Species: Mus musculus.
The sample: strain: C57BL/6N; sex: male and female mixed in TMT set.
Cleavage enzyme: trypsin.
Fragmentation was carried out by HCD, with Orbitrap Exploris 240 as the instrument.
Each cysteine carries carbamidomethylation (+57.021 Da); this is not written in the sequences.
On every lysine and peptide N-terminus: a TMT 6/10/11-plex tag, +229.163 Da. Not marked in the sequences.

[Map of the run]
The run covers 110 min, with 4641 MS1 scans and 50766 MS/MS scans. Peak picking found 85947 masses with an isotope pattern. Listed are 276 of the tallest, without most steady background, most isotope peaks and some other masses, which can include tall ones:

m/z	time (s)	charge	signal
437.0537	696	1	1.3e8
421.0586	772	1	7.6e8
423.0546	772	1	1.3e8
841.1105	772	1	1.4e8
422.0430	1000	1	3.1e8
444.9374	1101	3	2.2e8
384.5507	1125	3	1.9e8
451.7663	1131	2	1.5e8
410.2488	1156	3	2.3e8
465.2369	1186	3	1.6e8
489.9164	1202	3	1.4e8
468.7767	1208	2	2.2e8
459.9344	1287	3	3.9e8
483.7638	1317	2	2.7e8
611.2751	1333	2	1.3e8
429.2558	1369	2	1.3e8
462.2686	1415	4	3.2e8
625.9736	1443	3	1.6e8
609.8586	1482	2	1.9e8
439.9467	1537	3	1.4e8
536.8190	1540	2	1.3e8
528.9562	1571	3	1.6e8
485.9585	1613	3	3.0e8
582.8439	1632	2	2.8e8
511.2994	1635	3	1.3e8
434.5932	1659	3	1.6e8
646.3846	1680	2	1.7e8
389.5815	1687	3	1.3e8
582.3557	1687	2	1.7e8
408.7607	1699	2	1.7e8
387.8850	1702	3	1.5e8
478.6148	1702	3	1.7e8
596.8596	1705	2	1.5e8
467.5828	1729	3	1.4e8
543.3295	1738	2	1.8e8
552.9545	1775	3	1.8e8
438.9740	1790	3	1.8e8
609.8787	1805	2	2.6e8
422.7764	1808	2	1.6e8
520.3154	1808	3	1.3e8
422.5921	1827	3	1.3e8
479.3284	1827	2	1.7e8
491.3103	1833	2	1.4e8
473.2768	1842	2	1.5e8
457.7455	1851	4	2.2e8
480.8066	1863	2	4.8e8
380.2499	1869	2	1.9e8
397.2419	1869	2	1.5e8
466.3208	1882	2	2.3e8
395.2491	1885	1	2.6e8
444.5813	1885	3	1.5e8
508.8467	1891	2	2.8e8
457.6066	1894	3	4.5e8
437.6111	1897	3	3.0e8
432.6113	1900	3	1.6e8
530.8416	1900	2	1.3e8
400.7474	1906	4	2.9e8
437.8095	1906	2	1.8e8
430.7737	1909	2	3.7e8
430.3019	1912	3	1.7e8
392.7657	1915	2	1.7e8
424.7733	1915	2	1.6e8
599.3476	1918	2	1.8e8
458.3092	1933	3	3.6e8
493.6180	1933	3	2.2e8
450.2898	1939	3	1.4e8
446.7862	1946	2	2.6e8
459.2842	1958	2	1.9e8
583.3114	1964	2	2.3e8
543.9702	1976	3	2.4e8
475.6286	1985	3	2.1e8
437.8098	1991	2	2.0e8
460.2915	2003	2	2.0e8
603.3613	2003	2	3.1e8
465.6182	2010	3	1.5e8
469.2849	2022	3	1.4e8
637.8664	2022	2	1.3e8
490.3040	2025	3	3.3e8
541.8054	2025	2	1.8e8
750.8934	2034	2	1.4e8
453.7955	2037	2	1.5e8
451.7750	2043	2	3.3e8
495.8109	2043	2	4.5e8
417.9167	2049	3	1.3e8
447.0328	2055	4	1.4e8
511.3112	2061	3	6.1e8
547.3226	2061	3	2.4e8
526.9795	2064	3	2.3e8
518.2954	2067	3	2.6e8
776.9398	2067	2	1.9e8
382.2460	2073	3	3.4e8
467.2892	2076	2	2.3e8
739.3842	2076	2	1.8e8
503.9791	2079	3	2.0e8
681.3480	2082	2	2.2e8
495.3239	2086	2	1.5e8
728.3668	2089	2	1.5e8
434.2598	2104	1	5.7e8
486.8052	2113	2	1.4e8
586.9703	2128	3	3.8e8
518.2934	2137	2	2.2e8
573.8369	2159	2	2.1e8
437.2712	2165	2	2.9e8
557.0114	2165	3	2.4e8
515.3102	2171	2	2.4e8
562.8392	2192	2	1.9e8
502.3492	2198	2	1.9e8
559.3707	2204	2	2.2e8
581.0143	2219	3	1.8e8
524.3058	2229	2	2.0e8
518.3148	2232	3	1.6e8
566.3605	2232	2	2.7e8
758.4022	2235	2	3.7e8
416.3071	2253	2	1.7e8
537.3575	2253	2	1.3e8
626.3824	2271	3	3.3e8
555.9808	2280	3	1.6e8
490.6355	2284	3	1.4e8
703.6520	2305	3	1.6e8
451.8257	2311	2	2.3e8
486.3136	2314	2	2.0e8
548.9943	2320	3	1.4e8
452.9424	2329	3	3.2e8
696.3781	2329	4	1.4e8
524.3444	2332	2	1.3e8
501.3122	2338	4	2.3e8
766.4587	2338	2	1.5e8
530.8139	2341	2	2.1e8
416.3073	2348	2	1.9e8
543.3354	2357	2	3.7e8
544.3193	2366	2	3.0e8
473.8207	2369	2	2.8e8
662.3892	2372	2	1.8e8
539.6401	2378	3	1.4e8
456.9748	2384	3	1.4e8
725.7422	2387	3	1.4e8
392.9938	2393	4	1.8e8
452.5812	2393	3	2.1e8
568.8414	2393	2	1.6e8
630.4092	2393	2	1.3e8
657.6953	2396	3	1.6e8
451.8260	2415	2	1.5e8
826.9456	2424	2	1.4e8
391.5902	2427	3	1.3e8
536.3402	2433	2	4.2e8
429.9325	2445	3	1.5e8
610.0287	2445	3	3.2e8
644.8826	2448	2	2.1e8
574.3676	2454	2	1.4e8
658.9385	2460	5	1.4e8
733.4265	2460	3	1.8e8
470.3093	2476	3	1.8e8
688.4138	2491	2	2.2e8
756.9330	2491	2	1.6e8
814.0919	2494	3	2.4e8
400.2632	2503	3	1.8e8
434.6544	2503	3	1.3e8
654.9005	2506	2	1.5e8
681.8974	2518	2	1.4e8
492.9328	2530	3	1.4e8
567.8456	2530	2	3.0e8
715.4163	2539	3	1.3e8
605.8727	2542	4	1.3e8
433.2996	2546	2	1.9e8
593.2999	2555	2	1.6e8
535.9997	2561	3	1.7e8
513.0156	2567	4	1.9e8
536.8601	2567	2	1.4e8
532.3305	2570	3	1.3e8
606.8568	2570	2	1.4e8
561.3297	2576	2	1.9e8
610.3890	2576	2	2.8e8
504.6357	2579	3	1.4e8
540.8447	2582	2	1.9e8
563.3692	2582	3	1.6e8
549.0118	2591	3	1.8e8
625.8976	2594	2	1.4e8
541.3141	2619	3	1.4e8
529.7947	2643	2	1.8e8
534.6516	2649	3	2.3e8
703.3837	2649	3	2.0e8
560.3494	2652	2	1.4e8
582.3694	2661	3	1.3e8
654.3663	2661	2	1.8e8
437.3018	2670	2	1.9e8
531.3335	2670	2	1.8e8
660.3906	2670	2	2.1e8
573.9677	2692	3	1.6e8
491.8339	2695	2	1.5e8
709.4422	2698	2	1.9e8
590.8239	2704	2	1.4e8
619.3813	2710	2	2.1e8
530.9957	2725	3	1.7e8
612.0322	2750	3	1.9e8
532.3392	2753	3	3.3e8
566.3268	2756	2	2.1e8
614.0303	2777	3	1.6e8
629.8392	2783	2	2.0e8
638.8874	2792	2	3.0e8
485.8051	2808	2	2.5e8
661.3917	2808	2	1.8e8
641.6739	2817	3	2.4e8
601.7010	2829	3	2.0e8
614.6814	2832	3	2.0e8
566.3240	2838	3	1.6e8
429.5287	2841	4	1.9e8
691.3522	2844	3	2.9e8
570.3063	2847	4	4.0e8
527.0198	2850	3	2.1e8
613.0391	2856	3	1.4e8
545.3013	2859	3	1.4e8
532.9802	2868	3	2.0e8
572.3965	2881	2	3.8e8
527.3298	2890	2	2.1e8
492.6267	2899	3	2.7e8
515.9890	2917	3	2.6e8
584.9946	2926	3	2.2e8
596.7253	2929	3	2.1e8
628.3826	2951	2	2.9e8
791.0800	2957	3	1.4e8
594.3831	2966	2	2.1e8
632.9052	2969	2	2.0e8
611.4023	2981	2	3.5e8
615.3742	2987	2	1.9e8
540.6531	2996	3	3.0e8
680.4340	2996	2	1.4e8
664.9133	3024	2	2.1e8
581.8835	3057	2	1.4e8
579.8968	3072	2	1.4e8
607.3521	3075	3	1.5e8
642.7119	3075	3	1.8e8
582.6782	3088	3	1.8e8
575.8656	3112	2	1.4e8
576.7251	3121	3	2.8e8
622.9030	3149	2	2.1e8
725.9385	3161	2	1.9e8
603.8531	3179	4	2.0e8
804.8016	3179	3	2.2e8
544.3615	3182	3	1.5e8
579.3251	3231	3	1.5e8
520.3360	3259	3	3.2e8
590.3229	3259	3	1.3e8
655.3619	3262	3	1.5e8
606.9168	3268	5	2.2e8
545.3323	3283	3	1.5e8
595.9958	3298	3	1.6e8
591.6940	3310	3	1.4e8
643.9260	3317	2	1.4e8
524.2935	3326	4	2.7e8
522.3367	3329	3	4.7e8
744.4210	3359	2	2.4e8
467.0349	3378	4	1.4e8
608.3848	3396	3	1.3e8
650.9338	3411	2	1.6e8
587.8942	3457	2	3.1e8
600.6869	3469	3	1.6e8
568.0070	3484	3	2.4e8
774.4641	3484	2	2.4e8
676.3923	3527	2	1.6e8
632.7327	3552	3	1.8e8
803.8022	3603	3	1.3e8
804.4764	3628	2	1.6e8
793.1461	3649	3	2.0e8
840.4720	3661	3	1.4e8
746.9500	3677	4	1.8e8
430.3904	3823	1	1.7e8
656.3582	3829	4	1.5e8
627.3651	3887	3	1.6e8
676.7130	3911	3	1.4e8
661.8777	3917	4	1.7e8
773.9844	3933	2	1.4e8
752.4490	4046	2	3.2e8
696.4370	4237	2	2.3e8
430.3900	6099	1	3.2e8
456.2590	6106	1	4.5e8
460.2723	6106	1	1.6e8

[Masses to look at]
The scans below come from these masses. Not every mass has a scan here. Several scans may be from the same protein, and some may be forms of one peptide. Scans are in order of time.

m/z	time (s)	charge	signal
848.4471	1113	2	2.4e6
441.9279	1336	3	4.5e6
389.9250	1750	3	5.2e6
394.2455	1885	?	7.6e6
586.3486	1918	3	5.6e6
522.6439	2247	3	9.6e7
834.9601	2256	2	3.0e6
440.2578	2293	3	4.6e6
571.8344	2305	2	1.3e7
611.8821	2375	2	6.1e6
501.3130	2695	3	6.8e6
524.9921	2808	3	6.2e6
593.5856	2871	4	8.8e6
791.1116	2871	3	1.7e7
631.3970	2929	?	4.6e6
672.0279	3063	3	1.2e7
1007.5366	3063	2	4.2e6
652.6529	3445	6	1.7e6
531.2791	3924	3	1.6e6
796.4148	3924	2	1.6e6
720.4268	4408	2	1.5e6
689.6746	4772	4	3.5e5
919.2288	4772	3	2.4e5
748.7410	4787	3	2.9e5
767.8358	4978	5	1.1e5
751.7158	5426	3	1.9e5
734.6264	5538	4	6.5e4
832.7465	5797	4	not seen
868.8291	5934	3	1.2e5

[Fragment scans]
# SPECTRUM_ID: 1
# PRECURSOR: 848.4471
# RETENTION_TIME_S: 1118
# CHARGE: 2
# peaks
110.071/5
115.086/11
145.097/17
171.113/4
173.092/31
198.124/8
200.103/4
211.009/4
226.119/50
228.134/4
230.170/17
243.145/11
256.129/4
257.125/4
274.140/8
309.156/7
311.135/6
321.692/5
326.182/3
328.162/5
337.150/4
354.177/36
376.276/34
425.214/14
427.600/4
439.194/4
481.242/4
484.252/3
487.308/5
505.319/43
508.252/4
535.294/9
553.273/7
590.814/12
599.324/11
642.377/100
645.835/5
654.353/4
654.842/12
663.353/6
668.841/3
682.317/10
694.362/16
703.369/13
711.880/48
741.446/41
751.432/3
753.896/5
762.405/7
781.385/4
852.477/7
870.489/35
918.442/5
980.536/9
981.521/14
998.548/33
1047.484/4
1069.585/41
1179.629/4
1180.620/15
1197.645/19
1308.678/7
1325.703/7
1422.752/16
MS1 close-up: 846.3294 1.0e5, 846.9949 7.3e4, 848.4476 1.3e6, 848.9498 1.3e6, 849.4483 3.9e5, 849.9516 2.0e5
Annotated peaks: no assignments
Proposed sequence: none found

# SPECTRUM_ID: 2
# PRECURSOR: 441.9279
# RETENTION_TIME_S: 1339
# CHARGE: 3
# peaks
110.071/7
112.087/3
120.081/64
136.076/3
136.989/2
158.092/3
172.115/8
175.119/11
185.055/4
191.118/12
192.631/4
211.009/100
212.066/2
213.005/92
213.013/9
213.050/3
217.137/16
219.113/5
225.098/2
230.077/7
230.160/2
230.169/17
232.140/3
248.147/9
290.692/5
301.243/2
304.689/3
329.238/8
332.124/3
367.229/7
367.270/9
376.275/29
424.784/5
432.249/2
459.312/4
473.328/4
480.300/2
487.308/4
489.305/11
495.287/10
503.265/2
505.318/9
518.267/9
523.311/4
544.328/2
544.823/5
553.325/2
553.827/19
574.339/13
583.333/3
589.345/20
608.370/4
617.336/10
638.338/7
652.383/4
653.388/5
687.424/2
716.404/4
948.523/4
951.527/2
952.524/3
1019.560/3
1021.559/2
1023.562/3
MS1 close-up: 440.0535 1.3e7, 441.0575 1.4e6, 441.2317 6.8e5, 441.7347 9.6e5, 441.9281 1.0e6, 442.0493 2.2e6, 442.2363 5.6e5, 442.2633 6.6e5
Annotated peaks:
175.119 y1
518.267 y5
617.336 y6
716.404 y7
367.229 b1
495.287 b2
248.147 b2++
608.370 b3
304.689 b3++
158.092 y1-NH3
110.071 imm H
112.087 imm R-NH3
230.169 tag ion
Proposed sequence: HQLVVGSQAR
Certainty: high

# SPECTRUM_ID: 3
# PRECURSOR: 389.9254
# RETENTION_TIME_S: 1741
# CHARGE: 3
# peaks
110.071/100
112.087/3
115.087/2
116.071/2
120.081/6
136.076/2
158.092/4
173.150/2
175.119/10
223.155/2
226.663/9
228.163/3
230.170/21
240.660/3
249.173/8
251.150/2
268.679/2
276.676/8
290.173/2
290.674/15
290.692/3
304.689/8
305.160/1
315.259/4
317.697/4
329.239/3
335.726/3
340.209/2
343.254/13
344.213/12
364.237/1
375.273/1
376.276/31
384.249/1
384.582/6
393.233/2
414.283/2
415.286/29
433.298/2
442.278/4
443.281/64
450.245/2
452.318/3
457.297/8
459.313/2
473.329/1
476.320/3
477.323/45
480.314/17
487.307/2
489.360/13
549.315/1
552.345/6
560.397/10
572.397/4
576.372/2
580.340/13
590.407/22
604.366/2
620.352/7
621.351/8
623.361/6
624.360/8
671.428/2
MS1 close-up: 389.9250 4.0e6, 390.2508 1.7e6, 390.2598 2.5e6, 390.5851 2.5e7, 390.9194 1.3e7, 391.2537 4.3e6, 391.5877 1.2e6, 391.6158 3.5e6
Annotated peaks:
376.276 y1
489.360 y2
560.397 y3
304.689 b4++
340.209 b5++
384.249 p-NH3+++
110.071 imm H
230.170 tag ion
Proposed sequence: GHIAALK
Certainty: high

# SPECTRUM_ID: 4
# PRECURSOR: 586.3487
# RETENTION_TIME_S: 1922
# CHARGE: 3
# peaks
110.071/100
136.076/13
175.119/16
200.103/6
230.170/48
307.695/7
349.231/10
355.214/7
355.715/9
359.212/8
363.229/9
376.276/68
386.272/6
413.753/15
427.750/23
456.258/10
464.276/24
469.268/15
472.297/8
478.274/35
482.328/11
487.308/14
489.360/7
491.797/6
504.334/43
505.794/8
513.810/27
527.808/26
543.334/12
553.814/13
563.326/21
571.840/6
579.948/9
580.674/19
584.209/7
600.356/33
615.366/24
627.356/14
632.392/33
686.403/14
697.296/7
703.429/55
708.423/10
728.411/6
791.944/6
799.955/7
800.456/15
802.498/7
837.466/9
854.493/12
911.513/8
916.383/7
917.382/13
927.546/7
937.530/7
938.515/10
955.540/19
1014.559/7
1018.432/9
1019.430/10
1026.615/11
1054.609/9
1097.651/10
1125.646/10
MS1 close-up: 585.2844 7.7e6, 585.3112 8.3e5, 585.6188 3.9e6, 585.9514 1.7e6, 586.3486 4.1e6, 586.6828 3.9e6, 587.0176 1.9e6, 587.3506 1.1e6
Annotated peaks:
376.276 y1
504.334 y2
632.392 y3
703.429 y4
802.498 y5
386.272 b1
363.229 b4++
854.493 b5
427.750 b5++
955.540 b6
478.274 b6++
1054.609 b7
527.808 b7++
1125.646 b8
563.326 b8++
627.356 b9++
487.308 y2-NH3
615.366 y3-NH3
686.403 y4-NH3
482.328 b2-NH3
708.423 b4-NH3
837.466 b5-NH3
937.530 b6-H2O
938.515 b6-NH3
469.268 b6-H2O++
927.546 a6
1026.615 a7
1097.651 a8
580.674 p-NH3+++
200.103 int(AQ)
230.170 tag ion
Proposed sequence: RLPEETVAQQK
Certainty: very high

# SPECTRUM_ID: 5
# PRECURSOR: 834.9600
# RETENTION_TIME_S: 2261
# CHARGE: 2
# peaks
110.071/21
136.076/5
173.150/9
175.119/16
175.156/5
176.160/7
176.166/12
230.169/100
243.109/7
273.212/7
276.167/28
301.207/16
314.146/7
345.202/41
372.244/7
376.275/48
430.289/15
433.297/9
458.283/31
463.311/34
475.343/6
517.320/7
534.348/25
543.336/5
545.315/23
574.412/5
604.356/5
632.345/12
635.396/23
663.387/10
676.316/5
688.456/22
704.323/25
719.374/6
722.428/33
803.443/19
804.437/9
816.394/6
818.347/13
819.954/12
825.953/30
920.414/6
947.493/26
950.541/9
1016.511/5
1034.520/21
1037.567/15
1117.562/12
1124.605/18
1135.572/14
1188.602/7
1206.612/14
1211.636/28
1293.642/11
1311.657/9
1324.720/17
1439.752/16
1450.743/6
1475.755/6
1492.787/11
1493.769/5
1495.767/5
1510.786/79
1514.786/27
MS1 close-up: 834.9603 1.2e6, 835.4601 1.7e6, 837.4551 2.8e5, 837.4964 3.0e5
Annotated peaks:
376.275 y1
463.311 y2
534.348 y3
635.396 y4
722.428 y5
950.541 y7
1037.567 y8
1124.605 y9
1211.636 y10
1324.720 y11
345.202 b1
458.283 b2
545.315 b3
632.345 b4
719.374 b5
947.493 b7
1034.520 b8
1135.572 b9
1206.612 b10
1293.642 b11
816.394 b6-H2O
1016.511 b8-H2O
1117.562 b9-H2O
1188.602 b10-H2O
430.289 a2
517.320 a3
604.356 a4
825.953 p-H2O++
230.169 tag ion
Proposed sequence: DLSSSDLSTASK
Certainty: very high

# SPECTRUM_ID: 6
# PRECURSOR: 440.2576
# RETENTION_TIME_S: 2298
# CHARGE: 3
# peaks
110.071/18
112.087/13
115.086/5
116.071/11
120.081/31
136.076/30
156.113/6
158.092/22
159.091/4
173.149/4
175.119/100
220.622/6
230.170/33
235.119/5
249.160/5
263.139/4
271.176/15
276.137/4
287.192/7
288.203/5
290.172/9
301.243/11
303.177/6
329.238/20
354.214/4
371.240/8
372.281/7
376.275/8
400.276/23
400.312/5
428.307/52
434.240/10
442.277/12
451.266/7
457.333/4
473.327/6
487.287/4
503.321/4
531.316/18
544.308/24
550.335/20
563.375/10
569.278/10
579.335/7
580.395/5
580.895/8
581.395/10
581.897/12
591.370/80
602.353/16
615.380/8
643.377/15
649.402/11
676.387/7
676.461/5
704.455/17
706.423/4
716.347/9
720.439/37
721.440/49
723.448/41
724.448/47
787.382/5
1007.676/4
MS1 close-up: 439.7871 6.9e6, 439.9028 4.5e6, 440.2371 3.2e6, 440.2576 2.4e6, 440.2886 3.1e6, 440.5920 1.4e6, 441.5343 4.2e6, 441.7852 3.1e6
Annotated peaks:
175.119 y1
371.240 y3
442.277 y4
579.335 y5
290.172 y5++
676.387 y6
487.287 b2
544.308 b3
643.377 b4
158.092 y1-NH3
354.214 y3-NH3
615.380 a4
110.071 imm H
112.087 imm R-NH3
159.091 imm W
230.170 tag ion
Proposed sequence: WAGVPHAPVR
Certainty: very high
Likely interfering peptide: GLMAFEHQR (3+, m/z 439.90): y2 303.177, b2 400.276, b3 531.316, y4 569.278, b4 602.353, y5 716.347, y6 787.382

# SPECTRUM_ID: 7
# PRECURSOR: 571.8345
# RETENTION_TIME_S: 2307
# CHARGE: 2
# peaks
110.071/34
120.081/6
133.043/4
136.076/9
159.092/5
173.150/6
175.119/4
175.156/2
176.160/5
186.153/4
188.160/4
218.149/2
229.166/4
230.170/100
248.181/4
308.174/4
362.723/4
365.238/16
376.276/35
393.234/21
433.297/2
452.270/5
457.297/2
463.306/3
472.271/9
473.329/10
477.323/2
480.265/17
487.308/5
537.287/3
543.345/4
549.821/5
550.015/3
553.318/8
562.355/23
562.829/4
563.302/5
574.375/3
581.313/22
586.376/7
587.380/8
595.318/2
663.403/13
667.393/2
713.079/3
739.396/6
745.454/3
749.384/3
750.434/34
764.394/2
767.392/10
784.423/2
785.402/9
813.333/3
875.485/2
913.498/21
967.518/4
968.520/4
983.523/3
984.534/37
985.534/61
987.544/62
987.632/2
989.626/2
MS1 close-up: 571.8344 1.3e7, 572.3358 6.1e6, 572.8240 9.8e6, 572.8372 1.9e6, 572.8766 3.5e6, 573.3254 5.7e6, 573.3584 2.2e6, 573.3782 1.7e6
Annotated peaks: no assignments
Proposed sequence: not identified

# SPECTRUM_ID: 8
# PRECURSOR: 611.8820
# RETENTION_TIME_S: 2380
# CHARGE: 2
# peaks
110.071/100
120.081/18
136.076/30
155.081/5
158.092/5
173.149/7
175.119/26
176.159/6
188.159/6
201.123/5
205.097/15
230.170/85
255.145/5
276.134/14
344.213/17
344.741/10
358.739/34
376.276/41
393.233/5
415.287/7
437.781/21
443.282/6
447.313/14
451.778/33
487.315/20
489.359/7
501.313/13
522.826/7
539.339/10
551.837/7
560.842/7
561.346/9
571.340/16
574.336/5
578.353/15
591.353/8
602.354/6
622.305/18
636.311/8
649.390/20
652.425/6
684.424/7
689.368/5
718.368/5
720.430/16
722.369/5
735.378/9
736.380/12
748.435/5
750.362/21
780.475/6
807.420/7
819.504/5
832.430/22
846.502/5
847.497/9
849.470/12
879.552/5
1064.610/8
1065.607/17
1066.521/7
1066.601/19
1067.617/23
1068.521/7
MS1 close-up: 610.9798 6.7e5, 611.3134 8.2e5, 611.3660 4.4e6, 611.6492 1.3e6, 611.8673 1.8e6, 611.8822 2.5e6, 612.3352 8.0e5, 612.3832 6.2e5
Annotated peaks:
376.276 y1
447.313 y2
879.552 y6
344.213 b1
136.076 imm Y
230.170 tag ion
Proposed sequence: NGVYLAK
Certainty: very low
Other contenders: NVAVYAK, very low

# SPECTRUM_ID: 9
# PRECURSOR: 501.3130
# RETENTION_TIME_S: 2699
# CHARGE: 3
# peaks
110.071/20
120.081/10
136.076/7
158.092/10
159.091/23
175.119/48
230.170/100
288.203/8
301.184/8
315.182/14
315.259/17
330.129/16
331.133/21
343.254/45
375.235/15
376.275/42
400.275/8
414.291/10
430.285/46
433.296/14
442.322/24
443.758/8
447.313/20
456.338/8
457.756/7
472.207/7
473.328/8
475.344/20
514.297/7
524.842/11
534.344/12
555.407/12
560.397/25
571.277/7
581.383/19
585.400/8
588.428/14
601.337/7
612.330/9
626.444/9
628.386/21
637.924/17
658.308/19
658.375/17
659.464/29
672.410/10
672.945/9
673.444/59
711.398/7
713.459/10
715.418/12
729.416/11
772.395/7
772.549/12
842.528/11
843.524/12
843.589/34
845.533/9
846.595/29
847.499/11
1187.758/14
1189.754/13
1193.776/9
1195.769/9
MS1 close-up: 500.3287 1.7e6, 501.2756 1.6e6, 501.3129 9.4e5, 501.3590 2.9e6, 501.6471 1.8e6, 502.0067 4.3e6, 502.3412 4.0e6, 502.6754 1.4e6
Annotated peaks:
376.275 y1
475.344 y2
588.428 y3
315.182 b3++
457.756 b5++
514.297 b6++
612.330 b3-NH3
711.398 b4-NH3
159.091 imm W
230.170 tag ion
Proposed sequence: RNEVWLVK
Certainty: high

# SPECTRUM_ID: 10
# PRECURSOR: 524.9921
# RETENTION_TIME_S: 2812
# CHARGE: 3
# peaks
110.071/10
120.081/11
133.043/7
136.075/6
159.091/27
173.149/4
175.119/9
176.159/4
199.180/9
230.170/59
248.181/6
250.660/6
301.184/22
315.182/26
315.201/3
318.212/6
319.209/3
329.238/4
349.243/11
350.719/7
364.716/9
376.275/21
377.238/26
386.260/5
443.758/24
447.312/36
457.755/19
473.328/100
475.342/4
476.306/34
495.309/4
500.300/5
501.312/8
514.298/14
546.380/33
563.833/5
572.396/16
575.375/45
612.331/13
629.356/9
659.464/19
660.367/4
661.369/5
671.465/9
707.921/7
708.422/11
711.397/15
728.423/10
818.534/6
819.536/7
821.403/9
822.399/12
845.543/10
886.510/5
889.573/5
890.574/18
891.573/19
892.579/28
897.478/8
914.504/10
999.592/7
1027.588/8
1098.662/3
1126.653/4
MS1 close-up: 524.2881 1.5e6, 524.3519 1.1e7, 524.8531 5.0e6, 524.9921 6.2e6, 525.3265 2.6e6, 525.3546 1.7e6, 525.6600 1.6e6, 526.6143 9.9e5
Relative to scan 9, this peptide measures about 71.04 Da heavier. The peaks in common include scan 9's b3++, b5++ and b6++. Shifted by that mass: that scan's y1 to 447.312 (y2 here), y2 to 546.380 (y3 here), y3 to 659.464 (y4 here).
Annotated peaks:
447.312 y2
546.380 y3
659.464 y4
845.543 y5
250.660 b2++
629.356 b3
315.182 b3++
728.423 b4
364.716 b4++
914.504 b5
457.755 b5++
1027.588 b6
514.298 b6++
1126.653 b7
563.833 b7++
612.331 b3-NH3
711.397 b4-NH3
897.478 b5-NH3
886.510 a5
999.592 a6
1098.662 a7
159.091 imm W
230.170 tag ion
Proposed sequence: RNEVWLVKA
Certainty: very high

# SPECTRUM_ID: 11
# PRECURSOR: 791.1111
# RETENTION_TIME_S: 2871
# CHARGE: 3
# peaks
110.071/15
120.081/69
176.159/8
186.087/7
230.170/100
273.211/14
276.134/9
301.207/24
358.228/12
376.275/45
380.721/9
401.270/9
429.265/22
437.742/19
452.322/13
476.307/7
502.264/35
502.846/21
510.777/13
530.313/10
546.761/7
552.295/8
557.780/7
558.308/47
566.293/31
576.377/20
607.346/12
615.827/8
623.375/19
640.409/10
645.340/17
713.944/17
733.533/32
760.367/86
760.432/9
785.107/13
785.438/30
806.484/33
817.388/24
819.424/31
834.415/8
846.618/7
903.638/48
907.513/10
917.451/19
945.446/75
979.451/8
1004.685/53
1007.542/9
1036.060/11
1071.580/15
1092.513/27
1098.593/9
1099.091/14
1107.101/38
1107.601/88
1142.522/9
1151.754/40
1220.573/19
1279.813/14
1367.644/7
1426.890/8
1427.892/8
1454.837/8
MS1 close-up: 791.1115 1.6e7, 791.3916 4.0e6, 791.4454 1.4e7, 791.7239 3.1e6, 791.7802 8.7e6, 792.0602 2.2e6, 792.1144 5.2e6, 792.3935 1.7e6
Annotated peaks:
376.275 y1
733.533 y2
846.618 y3
903.638 y4
452.322 y4++
1004.685 y5
502.846 y5++
1151.754 y6
576.377 y6++
1279.813 y7
640.409 y7++
1426.890 y8
713.944 y8++
806.484 y10++
907.513 y12++
1036.060 y15++
301.207 b1
358.228 b2
429.265 b3
558.308 b4
645.340 b5
760.367 b6
817.388 b7
945.446 b8
1092.513 b9
1220.573 b10
1367.644 b11
273.211 a1
401.270 a3
530.313 a4
917.451 a8
785.107 p-H2O+++
785.438 p-NH3+++
186.087 int(GQ)
276.134 int(QF)
120.081 imm F
230.170 tag ion
1427.892 y8 13C
Proposed sequence: AGAESDGQFQFTGIKK
Certainty: very high

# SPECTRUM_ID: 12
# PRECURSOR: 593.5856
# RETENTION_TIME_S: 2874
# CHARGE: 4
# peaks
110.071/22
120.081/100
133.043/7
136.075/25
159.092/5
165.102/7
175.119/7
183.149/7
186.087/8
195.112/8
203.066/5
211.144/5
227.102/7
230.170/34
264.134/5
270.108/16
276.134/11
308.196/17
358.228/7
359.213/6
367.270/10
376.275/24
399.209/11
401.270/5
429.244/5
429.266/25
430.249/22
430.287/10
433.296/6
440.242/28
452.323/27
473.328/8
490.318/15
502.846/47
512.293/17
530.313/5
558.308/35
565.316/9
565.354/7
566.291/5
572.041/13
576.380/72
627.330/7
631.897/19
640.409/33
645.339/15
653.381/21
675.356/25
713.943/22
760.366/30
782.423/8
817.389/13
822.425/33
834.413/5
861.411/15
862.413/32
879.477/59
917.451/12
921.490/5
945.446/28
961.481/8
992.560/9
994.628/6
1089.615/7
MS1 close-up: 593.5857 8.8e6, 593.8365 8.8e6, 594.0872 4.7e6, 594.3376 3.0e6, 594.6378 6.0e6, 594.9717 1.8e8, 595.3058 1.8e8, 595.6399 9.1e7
Same neutral mass as scan 11, in a different charge state and at about the same time. The peaks in common include scan 11's b7, b8, y1, y4++, y5++, y6++, y7++ and y8++.
Annotated peaks:
376.275 y1
367.270 y2++
452.323 y4++
502.846 y5++
576.380 y6++
640.409 y7++
713.943 y8++
358.228 b2
429.266 b3
558.308 b4
645.339 b5
760.366 b6
817.389 b7
945.446 b8
631.897 y7-NH3++
627.330 b5-H2O
401.270 a3
530.313 a4
917.451 a8
186.087 int(GQ)
203.066 int(SD)
276.134 int(QF)
120.081 imm F
230.170 tag ion
Proposed sequence: AGAESDGQFQFTGIKK
Certainty: very high

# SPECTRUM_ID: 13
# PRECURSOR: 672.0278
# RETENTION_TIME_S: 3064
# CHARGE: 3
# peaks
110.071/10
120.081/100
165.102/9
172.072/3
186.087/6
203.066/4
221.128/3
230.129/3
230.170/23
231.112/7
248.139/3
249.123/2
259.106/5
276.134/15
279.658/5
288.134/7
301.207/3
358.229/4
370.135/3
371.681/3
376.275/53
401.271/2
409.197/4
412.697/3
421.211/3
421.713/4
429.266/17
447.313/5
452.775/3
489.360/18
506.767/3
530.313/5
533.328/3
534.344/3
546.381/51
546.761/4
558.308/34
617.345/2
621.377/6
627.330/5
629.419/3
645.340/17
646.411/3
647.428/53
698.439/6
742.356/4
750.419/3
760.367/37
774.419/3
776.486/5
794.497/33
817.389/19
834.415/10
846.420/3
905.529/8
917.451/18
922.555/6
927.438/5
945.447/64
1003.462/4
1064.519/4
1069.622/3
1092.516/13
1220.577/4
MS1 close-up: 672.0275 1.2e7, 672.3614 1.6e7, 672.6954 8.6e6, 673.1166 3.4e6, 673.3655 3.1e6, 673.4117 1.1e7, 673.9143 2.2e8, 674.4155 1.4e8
Against scan 11, the neutral mass is about 357.25 Da lighter. The peaks in common include scan 11's b4, b5, b6, b7, b8, b9, b10 and y1. Moved by the same mass: scan 11's y3 to 489.360 (y2 here), y4 to 546.381 (y3 here), y5 to 647.428 (y4 here), y6 to 794.497 (y5 here), y7 to 922.555 (y6 here).
Annotated peaks:
376.275 y1
489.360 y2
546.381 y3
647.428 y4
794.497 y5
922.555 y6
1069.622 y7
301.207 b1
358.229 b2
429.266 b3
558.308 b4
645.340 b5
760.367 b6
817.389 b7
945.447 b8
1092.516 b9
1220.577 b10
629.419 y4-H2O
776.486 y5-H2O
905.529 y6-NH3
452.775 y6-H2O++
627.330 b5-H2O
742.356 b6-H2O
927.438 b8-H2O
401.271 a3
530.313 a4
617.345 a5
917.451 a8
1064.519 a9
186.087 int(GQ)
203.066 int(SD)
221.128 int(FT-CO)
231.112 int(FT-H2O)
248.139 int(QF-CO)
249.123 int(FT)
276.134 int(QF)
120.081 imm F
230.170 tag ion
Proposed sequence: AGAESDGQFQFTGIK
Certainty: very high

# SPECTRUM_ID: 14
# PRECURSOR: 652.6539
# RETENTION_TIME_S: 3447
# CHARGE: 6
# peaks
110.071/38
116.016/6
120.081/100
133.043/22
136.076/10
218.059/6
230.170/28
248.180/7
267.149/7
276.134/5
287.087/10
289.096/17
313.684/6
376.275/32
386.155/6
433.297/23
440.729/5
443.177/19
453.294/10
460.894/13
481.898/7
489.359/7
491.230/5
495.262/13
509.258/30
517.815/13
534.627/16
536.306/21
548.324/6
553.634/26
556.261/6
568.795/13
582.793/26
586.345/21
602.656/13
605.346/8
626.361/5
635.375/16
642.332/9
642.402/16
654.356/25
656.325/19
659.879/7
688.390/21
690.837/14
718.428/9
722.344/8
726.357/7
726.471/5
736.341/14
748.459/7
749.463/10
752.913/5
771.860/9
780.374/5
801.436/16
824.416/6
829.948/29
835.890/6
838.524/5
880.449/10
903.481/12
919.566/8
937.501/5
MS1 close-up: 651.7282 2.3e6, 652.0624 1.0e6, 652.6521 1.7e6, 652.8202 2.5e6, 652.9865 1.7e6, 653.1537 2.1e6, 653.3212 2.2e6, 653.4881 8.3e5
Annotated peaks:
376.275 y1
433.297 y2
548.324 y3
453.294 y4++
517.815 y5++
586.345 y6++
659.879 y7++
688.390 y8++
752.913 y9++
801.436 y10++
534.627 y10+++
829.948 y11++
553.634 y11+++
903.481 y12++
602.656 y12+++
654.356 b3
880.449 b5
440.729 b5++
509.258 b6++
582.793 b7++
656.325 b8++
736.341 b9++
491.230 b9+++
771.860 b10++
835.890 b11++
626.361 a3
218.059 int(CG)
276.134 int(GAF)
289.096 int(QC)
110.071 imm H
120.081 imm F
133.043 imm C(cam)
230.170 tag ion
Proposed sequence: TWHPEHFFCAQCGAFFGPEGFHEKDGK
Certainty: very high

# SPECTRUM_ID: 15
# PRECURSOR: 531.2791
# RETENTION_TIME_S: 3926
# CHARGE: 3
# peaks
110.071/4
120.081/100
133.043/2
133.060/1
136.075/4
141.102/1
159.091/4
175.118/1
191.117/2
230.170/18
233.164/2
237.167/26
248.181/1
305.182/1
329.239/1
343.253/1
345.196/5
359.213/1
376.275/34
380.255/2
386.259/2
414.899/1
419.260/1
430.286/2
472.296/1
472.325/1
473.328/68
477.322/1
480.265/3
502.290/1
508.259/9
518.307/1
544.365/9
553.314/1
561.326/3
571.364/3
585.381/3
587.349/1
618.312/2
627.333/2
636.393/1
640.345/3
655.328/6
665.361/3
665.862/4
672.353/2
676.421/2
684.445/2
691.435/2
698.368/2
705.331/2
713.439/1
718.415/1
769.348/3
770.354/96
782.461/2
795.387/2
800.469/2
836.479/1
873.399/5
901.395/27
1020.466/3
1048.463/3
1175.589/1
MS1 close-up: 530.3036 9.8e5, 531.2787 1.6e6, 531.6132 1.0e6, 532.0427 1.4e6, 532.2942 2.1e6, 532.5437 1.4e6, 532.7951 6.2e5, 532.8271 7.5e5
Annotated peaks:
376.275 y1
473.328 y2
237.167 y2++
544.365 y3
691.435 y4
345.196 b1
508.259 b2
655.328 b3
770.354 b4
901.395 b5
1048.463 b6
480.265 a2
627.333 a3
873.399 a5
1020.466 a6
120.081 imm F
136.075 imm Y
230.170 tag ion
Proposed sequence: DYFDMFAPK
Certainty: very high

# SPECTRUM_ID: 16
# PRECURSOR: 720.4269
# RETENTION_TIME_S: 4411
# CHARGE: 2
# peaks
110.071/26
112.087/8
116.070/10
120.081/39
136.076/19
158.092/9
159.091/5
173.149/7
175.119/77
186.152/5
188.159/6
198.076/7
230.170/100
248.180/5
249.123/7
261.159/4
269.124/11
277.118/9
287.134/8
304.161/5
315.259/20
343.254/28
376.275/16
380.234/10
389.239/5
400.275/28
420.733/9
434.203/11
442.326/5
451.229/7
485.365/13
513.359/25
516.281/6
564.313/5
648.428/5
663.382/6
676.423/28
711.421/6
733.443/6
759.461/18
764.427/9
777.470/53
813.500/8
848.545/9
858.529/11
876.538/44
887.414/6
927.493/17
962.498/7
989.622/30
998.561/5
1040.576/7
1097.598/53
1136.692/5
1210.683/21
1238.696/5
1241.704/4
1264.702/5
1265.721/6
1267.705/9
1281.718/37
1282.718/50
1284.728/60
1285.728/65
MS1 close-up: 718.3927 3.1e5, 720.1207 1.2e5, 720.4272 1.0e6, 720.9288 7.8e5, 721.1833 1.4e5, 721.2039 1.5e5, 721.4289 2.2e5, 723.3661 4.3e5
Annotated peaks:
175.119 y1
304.161 y2
451.229 y3
564.313 y4
663.382 y5
764.427 y6
927.493 y7
1040.576 y8
1097.598 y9
343.254 b1
400.275 b2
513.359 b3
676.423 b4
777.470 b5
876.538 b6
989.622 b7
1136.692 b8
1265.721 b9
158.092 y1-NH3
287.134 y2-NH3
434.203 y3-NH3
759.461 b5-H2O
858.529 b6-H2O
315.259 a1
485.365 a3
648.428 a4
848.545 a6
711.421 p-H2O++
249.123 int(FE-CO)
261.159 int(LF)
277.118 int(FE)
112.087 imm R-NH3
120.081 imm F
136.076 imm Y
230.170 tag ion
Proposed sequence: LGIYTVLFER
Certainty: very high

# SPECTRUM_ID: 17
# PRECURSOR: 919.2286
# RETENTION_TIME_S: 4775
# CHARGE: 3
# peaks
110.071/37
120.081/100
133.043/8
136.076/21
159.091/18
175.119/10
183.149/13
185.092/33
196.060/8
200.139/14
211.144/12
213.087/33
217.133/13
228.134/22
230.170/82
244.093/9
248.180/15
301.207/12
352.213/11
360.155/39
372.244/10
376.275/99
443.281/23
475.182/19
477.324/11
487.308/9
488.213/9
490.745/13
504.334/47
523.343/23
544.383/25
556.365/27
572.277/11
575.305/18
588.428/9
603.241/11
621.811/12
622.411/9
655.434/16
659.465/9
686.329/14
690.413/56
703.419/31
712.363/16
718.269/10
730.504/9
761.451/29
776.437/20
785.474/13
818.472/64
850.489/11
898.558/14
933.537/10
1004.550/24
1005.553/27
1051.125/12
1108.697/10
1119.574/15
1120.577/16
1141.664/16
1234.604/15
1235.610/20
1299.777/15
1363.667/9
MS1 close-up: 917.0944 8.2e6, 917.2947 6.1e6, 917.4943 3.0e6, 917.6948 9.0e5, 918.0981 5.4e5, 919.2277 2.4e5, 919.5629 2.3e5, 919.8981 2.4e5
Annotated peaks:
376.275 y1
588.428 y3
659.465 y4
730.504 y5
544.383 y6++
1051.125 y16++
301.207 b1
372.244 b2
443.281 b3
556.365 b4
655.434 b5
1141.664 b10
133.043 imm C(cam)
230.170 tag ion
Proposed sequence: AAAIVGCIGVIAEVDKAALVK
Certainty: very high

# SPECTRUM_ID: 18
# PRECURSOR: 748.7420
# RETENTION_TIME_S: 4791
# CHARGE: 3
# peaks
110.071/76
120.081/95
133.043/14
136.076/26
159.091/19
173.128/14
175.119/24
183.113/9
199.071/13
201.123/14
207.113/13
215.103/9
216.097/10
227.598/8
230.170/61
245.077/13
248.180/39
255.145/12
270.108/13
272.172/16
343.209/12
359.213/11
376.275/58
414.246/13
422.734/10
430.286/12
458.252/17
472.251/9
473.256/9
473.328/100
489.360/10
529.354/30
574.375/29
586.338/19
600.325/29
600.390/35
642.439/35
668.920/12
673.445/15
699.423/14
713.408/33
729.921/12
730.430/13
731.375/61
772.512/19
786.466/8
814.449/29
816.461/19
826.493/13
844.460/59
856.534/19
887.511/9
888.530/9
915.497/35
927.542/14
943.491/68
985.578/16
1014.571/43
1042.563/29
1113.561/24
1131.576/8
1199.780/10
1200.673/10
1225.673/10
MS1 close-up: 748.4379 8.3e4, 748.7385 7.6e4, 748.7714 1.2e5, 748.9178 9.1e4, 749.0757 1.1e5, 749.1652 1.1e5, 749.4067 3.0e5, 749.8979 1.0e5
Annotated peaks:
175.119 y1
272.172 y2
343.209 y3
414.246 y4
600.325 y5
713.408 y6
826.493 y7
927.542 y8
1014.571 y9
1200.673 y11
359.213 b1
731.375 b5
844.460 b6
915.497 b7
1131.576 b9
255.145 y2-NH3
1113.561 b9-H2O
816.461 a6
159.091 imm W
230.170 tag ion
Proposed sequence: ELDSGLAESVSTLIWAAPR
Certainty: very high
Likely interfering peptide: NEILDEVISLSQVTPK (3+, m/z 748.44): y1 376.275, b2 473.256, y2 473.328, y3 574.375, b3 586.338, y4 673.445, b4 699.423, b5 814.449, y6 888.530, b6 943.491, b7 1042.563

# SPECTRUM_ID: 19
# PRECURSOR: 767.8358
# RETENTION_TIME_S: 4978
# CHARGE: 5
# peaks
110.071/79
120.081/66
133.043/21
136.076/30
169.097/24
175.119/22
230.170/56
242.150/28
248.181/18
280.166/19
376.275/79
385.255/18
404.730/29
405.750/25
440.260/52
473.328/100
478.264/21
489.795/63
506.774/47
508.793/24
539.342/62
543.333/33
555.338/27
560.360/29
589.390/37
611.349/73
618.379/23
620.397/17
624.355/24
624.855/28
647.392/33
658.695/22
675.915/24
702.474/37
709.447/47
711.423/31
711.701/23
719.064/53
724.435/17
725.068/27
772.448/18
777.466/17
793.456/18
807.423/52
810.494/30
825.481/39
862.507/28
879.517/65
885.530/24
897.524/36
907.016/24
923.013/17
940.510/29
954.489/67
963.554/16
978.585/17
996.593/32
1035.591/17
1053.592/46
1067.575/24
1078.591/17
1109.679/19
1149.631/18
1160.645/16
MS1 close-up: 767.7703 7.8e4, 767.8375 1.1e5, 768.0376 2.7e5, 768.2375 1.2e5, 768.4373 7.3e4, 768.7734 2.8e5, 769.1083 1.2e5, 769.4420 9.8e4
Annotated peaks:
376.275 y1
539.342 y2
709.447 y4
618.379 b3
923.013 b14++
725.068 b17+++
1160.645 b18++
1078.591 b17-NH3++
242.150 int(LAG)
110.071 imm H
120.081 imm F
136.076 imm Y
230.170 tag ion
Proposed sequence: IFQWQNIHLAGGLHQLSFPLSVEPALGIYK
Certainty: low

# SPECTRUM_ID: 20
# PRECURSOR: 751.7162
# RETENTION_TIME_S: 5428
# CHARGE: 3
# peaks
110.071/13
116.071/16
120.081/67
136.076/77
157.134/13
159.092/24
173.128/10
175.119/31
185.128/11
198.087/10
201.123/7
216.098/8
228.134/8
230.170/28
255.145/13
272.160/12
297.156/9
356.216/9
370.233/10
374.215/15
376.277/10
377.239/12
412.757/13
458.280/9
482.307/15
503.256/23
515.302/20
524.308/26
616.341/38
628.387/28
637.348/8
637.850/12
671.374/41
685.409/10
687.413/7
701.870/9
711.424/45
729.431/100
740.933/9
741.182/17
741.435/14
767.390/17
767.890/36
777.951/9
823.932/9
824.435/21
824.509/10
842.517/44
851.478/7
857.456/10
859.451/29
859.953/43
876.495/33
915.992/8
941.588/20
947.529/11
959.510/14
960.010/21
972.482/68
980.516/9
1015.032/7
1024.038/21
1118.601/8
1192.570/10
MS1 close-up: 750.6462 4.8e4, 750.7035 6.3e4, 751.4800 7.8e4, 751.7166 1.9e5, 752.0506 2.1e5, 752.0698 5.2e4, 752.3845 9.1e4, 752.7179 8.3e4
Annotated peaks:
175.119 y1
374.215 y3
503.256 y4
616.341 y5
729.431 y6
876.495 y7
947.529 y8
1118.601 y10
377.239 b1
524.308 b2
671.374 b3
857.456 b4
972.482 b5
1192.570 b7
711.424 y6-H2O
356.216 y6-H2O++
120.081 imm F
136.076 imm Y
159.092 imm W
230.170 tag ion
Proposed sequence: FFFWDYGNAFLLEAQR
Certainty: very high

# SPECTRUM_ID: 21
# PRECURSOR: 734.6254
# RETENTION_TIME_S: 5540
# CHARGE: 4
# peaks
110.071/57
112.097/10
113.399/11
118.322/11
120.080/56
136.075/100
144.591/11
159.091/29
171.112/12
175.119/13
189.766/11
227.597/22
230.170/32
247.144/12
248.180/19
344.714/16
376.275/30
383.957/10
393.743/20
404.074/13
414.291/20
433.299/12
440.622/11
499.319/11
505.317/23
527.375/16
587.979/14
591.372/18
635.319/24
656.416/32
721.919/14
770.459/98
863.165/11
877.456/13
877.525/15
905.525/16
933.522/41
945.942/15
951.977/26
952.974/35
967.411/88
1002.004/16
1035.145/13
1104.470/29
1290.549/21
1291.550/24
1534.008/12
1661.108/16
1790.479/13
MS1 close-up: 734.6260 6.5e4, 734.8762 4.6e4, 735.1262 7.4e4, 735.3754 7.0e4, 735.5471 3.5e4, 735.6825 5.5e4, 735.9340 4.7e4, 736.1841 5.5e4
Annotated peaks:
175.119 y1
967.411 y7
1104.470 y8
1290.549 y9
414.291 b2
527.375 b3
656.416 b4
770.459 b5
933.522 b6
905.525 a6
247.144 int(FV)
110.071 imm H
120.080 imm F
136.075 imm Y
159.091 imm W
230.170 tag ion
1291.550 y9 13C
Proposed sequence: AILENYISALNTLWHPECFVCR
Certainty: high

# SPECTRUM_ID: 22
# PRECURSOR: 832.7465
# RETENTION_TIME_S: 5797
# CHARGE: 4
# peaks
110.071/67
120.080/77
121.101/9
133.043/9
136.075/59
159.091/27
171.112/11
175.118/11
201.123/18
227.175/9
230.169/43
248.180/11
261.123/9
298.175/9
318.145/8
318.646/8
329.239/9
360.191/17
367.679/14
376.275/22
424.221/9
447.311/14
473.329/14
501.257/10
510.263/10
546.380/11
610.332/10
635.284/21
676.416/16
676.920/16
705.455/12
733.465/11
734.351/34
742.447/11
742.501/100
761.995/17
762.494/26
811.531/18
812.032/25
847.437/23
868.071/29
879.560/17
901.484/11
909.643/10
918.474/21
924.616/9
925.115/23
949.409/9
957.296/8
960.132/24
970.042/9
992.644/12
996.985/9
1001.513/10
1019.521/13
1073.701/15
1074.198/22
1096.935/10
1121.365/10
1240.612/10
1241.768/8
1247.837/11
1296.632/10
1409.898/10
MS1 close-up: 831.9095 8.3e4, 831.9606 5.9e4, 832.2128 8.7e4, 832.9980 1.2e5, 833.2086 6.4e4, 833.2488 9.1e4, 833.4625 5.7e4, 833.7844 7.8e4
Annotated peaks:
376.275 y1
473.329 y2
1409.898 y7
705.455 y7++
761.995 y8++
811.531 y9++
868.071 y10++
924.616 y11++
960.132 y12++
1073.701 y15++
635.284 b3
734.351 b4
847.437 b5
918.474 b6
1019.521 b7
1296.632 b10
1001.513 b7-H2O
171.112 int(GI)
227.175 int(LL)
424.221 int(LYF)
120.080 imm F
133.043 imm C(cam)
136.075 imm Y
230.169 tag ion
762.494 y8++ 13C
812.032 y9++ 13C
1074.198 y15++ 13C
Proposed sequence: MNCVLATYGGIALLVLYFKLRPK
Certainty: very high

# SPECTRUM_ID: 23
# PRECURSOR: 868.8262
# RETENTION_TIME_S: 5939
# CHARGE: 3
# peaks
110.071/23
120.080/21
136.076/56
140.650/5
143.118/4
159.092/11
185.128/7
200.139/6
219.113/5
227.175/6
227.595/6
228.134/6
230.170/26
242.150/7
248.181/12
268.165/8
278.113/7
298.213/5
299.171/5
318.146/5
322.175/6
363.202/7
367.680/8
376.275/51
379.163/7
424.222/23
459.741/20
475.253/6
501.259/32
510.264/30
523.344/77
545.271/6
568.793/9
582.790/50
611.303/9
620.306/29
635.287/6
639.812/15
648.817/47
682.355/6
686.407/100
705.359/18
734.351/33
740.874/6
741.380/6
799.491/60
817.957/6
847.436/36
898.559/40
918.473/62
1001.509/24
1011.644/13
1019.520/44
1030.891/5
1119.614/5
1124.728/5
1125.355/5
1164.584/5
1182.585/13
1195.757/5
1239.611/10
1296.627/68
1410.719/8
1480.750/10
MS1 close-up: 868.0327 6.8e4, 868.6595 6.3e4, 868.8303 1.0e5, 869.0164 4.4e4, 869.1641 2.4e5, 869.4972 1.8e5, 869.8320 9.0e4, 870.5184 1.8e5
Against scan 22, this peptide measures about 723.50 Da lighter. Recurring here: scan 22's b3, b4, b5, b6, b7, b10 and y1. Moved by the same mass: that scan's y7 to 686.407 (y3 here).
Annotated peaks:
376.275 y1
523.344 y2
686.407 y3
799.491 y4
898.559 y5
1011.644 y6
1124.728 y7
1195.757 y8
475.253 b2
635.287 b3
734.351 b4
847.436 b5
918.473 b6
1019.520 b7
1182.585 b8
1239.611 b9
1296.627 b10
1480.750 b12
1001.509 b7-H2O
185.128 int(LA)
227.175 int(LL)
228.134 int(GGI)
242.150 int(GIA)
278.113 int(YGG)
298.213 int(IAL)
299.171 int(GGIA)
379.163 int(TYGG)
424.222 int(LYF)
120.080 imm F
136.076 imm Y
230.170 tag ion
Proposed sequence: MNCVLATYGGIALLVLYFK
Certainty: very high

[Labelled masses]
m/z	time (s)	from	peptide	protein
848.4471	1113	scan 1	unassigned	-
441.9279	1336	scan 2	HQLVVGSQAR	Uroc1
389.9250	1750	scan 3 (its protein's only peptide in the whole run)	GHIAALK	Gale (rests on one peptide)
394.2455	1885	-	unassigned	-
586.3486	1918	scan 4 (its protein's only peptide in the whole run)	RLPEETVAQQK	Lad1 (rests on one peptide)
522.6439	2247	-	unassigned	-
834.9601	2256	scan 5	DLSSSDLSTASK	Pzp
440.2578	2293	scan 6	WAGVPHAPVR	Uroc1
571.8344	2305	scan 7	unassigned	-
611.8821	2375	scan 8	NGVYLAK (only a guess)	Iqgap2 (or a close relative), if the peptide is right
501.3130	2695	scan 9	RNEVWLVK	Hebp1
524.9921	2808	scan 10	RNEVWLVKA	Hebp1
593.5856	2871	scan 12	AGAESDGQFQFTGIKK	Atp5mk
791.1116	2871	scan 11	AGAESDGQFQFTGIKK	Atp5mk
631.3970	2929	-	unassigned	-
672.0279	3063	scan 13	AGAESDGQFQFTGIK	Atp5mk
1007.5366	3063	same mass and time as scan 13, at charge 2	AGAESDGQFQFTGIK	Atp5mk
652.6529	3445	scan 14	TWHPEHFFCAQCGAFFGPEGFHEKDGK	Pxn
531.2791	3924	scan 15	DYFDMFAPK	Pxn
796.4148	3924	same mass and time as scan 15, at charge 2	DYFDMFAPK	Pxn
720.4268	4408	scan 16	LGIYTVLFER	Slc25a11
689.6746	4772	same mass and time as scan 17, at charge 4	AAAIVGCIGVIAEVDKAALVK	Uroc1
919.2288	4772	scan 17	AAAIVGCIGVIAEVDKAALVK	Uroc1
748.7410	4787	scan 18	ELDSGLAESVSTLIWAAPR	Ist1
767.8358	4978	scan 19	IFQWQNIHLAGGLHQLSFPLSVEPALGIYK (only a guess)	Pzp, if the peptide is right
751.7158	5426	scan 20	FFFWDYGNAFLLEAQR	Uroc1
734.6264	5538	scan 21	AILENYISALNTLWHPECFVCR	Pxn
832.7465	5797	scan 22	MNCVLATYGGIALLVLYFKLRPK	Atp5mk
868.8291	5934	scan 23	MNCVLATYGGIALLVLYFK	Atp5mk

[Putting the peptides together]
- Scans 2, 6, 17 and 20: 4 peptides of Urocanate hydratase (Uroc1, Q8VC12). These scans cover residues 23-32, 259-279, 398-413 and 501-510 of its 676 residues.
- Scans 9 and 10: 2 peptides of Heme-binding protein 1 (Hebp1, Q9R257). These scans cover residues 182-190 of its 190 residues.
- Scans 11, 12, 13, 22 and 23: 4 peptides of ATP synthase F(0) complex subunit k, mitochondrial (Atp5mk, Q78IK2). These scans cover residues 2-17 and 28-50 of its 58 residues.
- Scans 14, 15 and 21: 3 peptides of Paxillin (Pxn, Q8VI36). These scans cover residues 435-461, 467-475 and 482-503 of its 591 residues.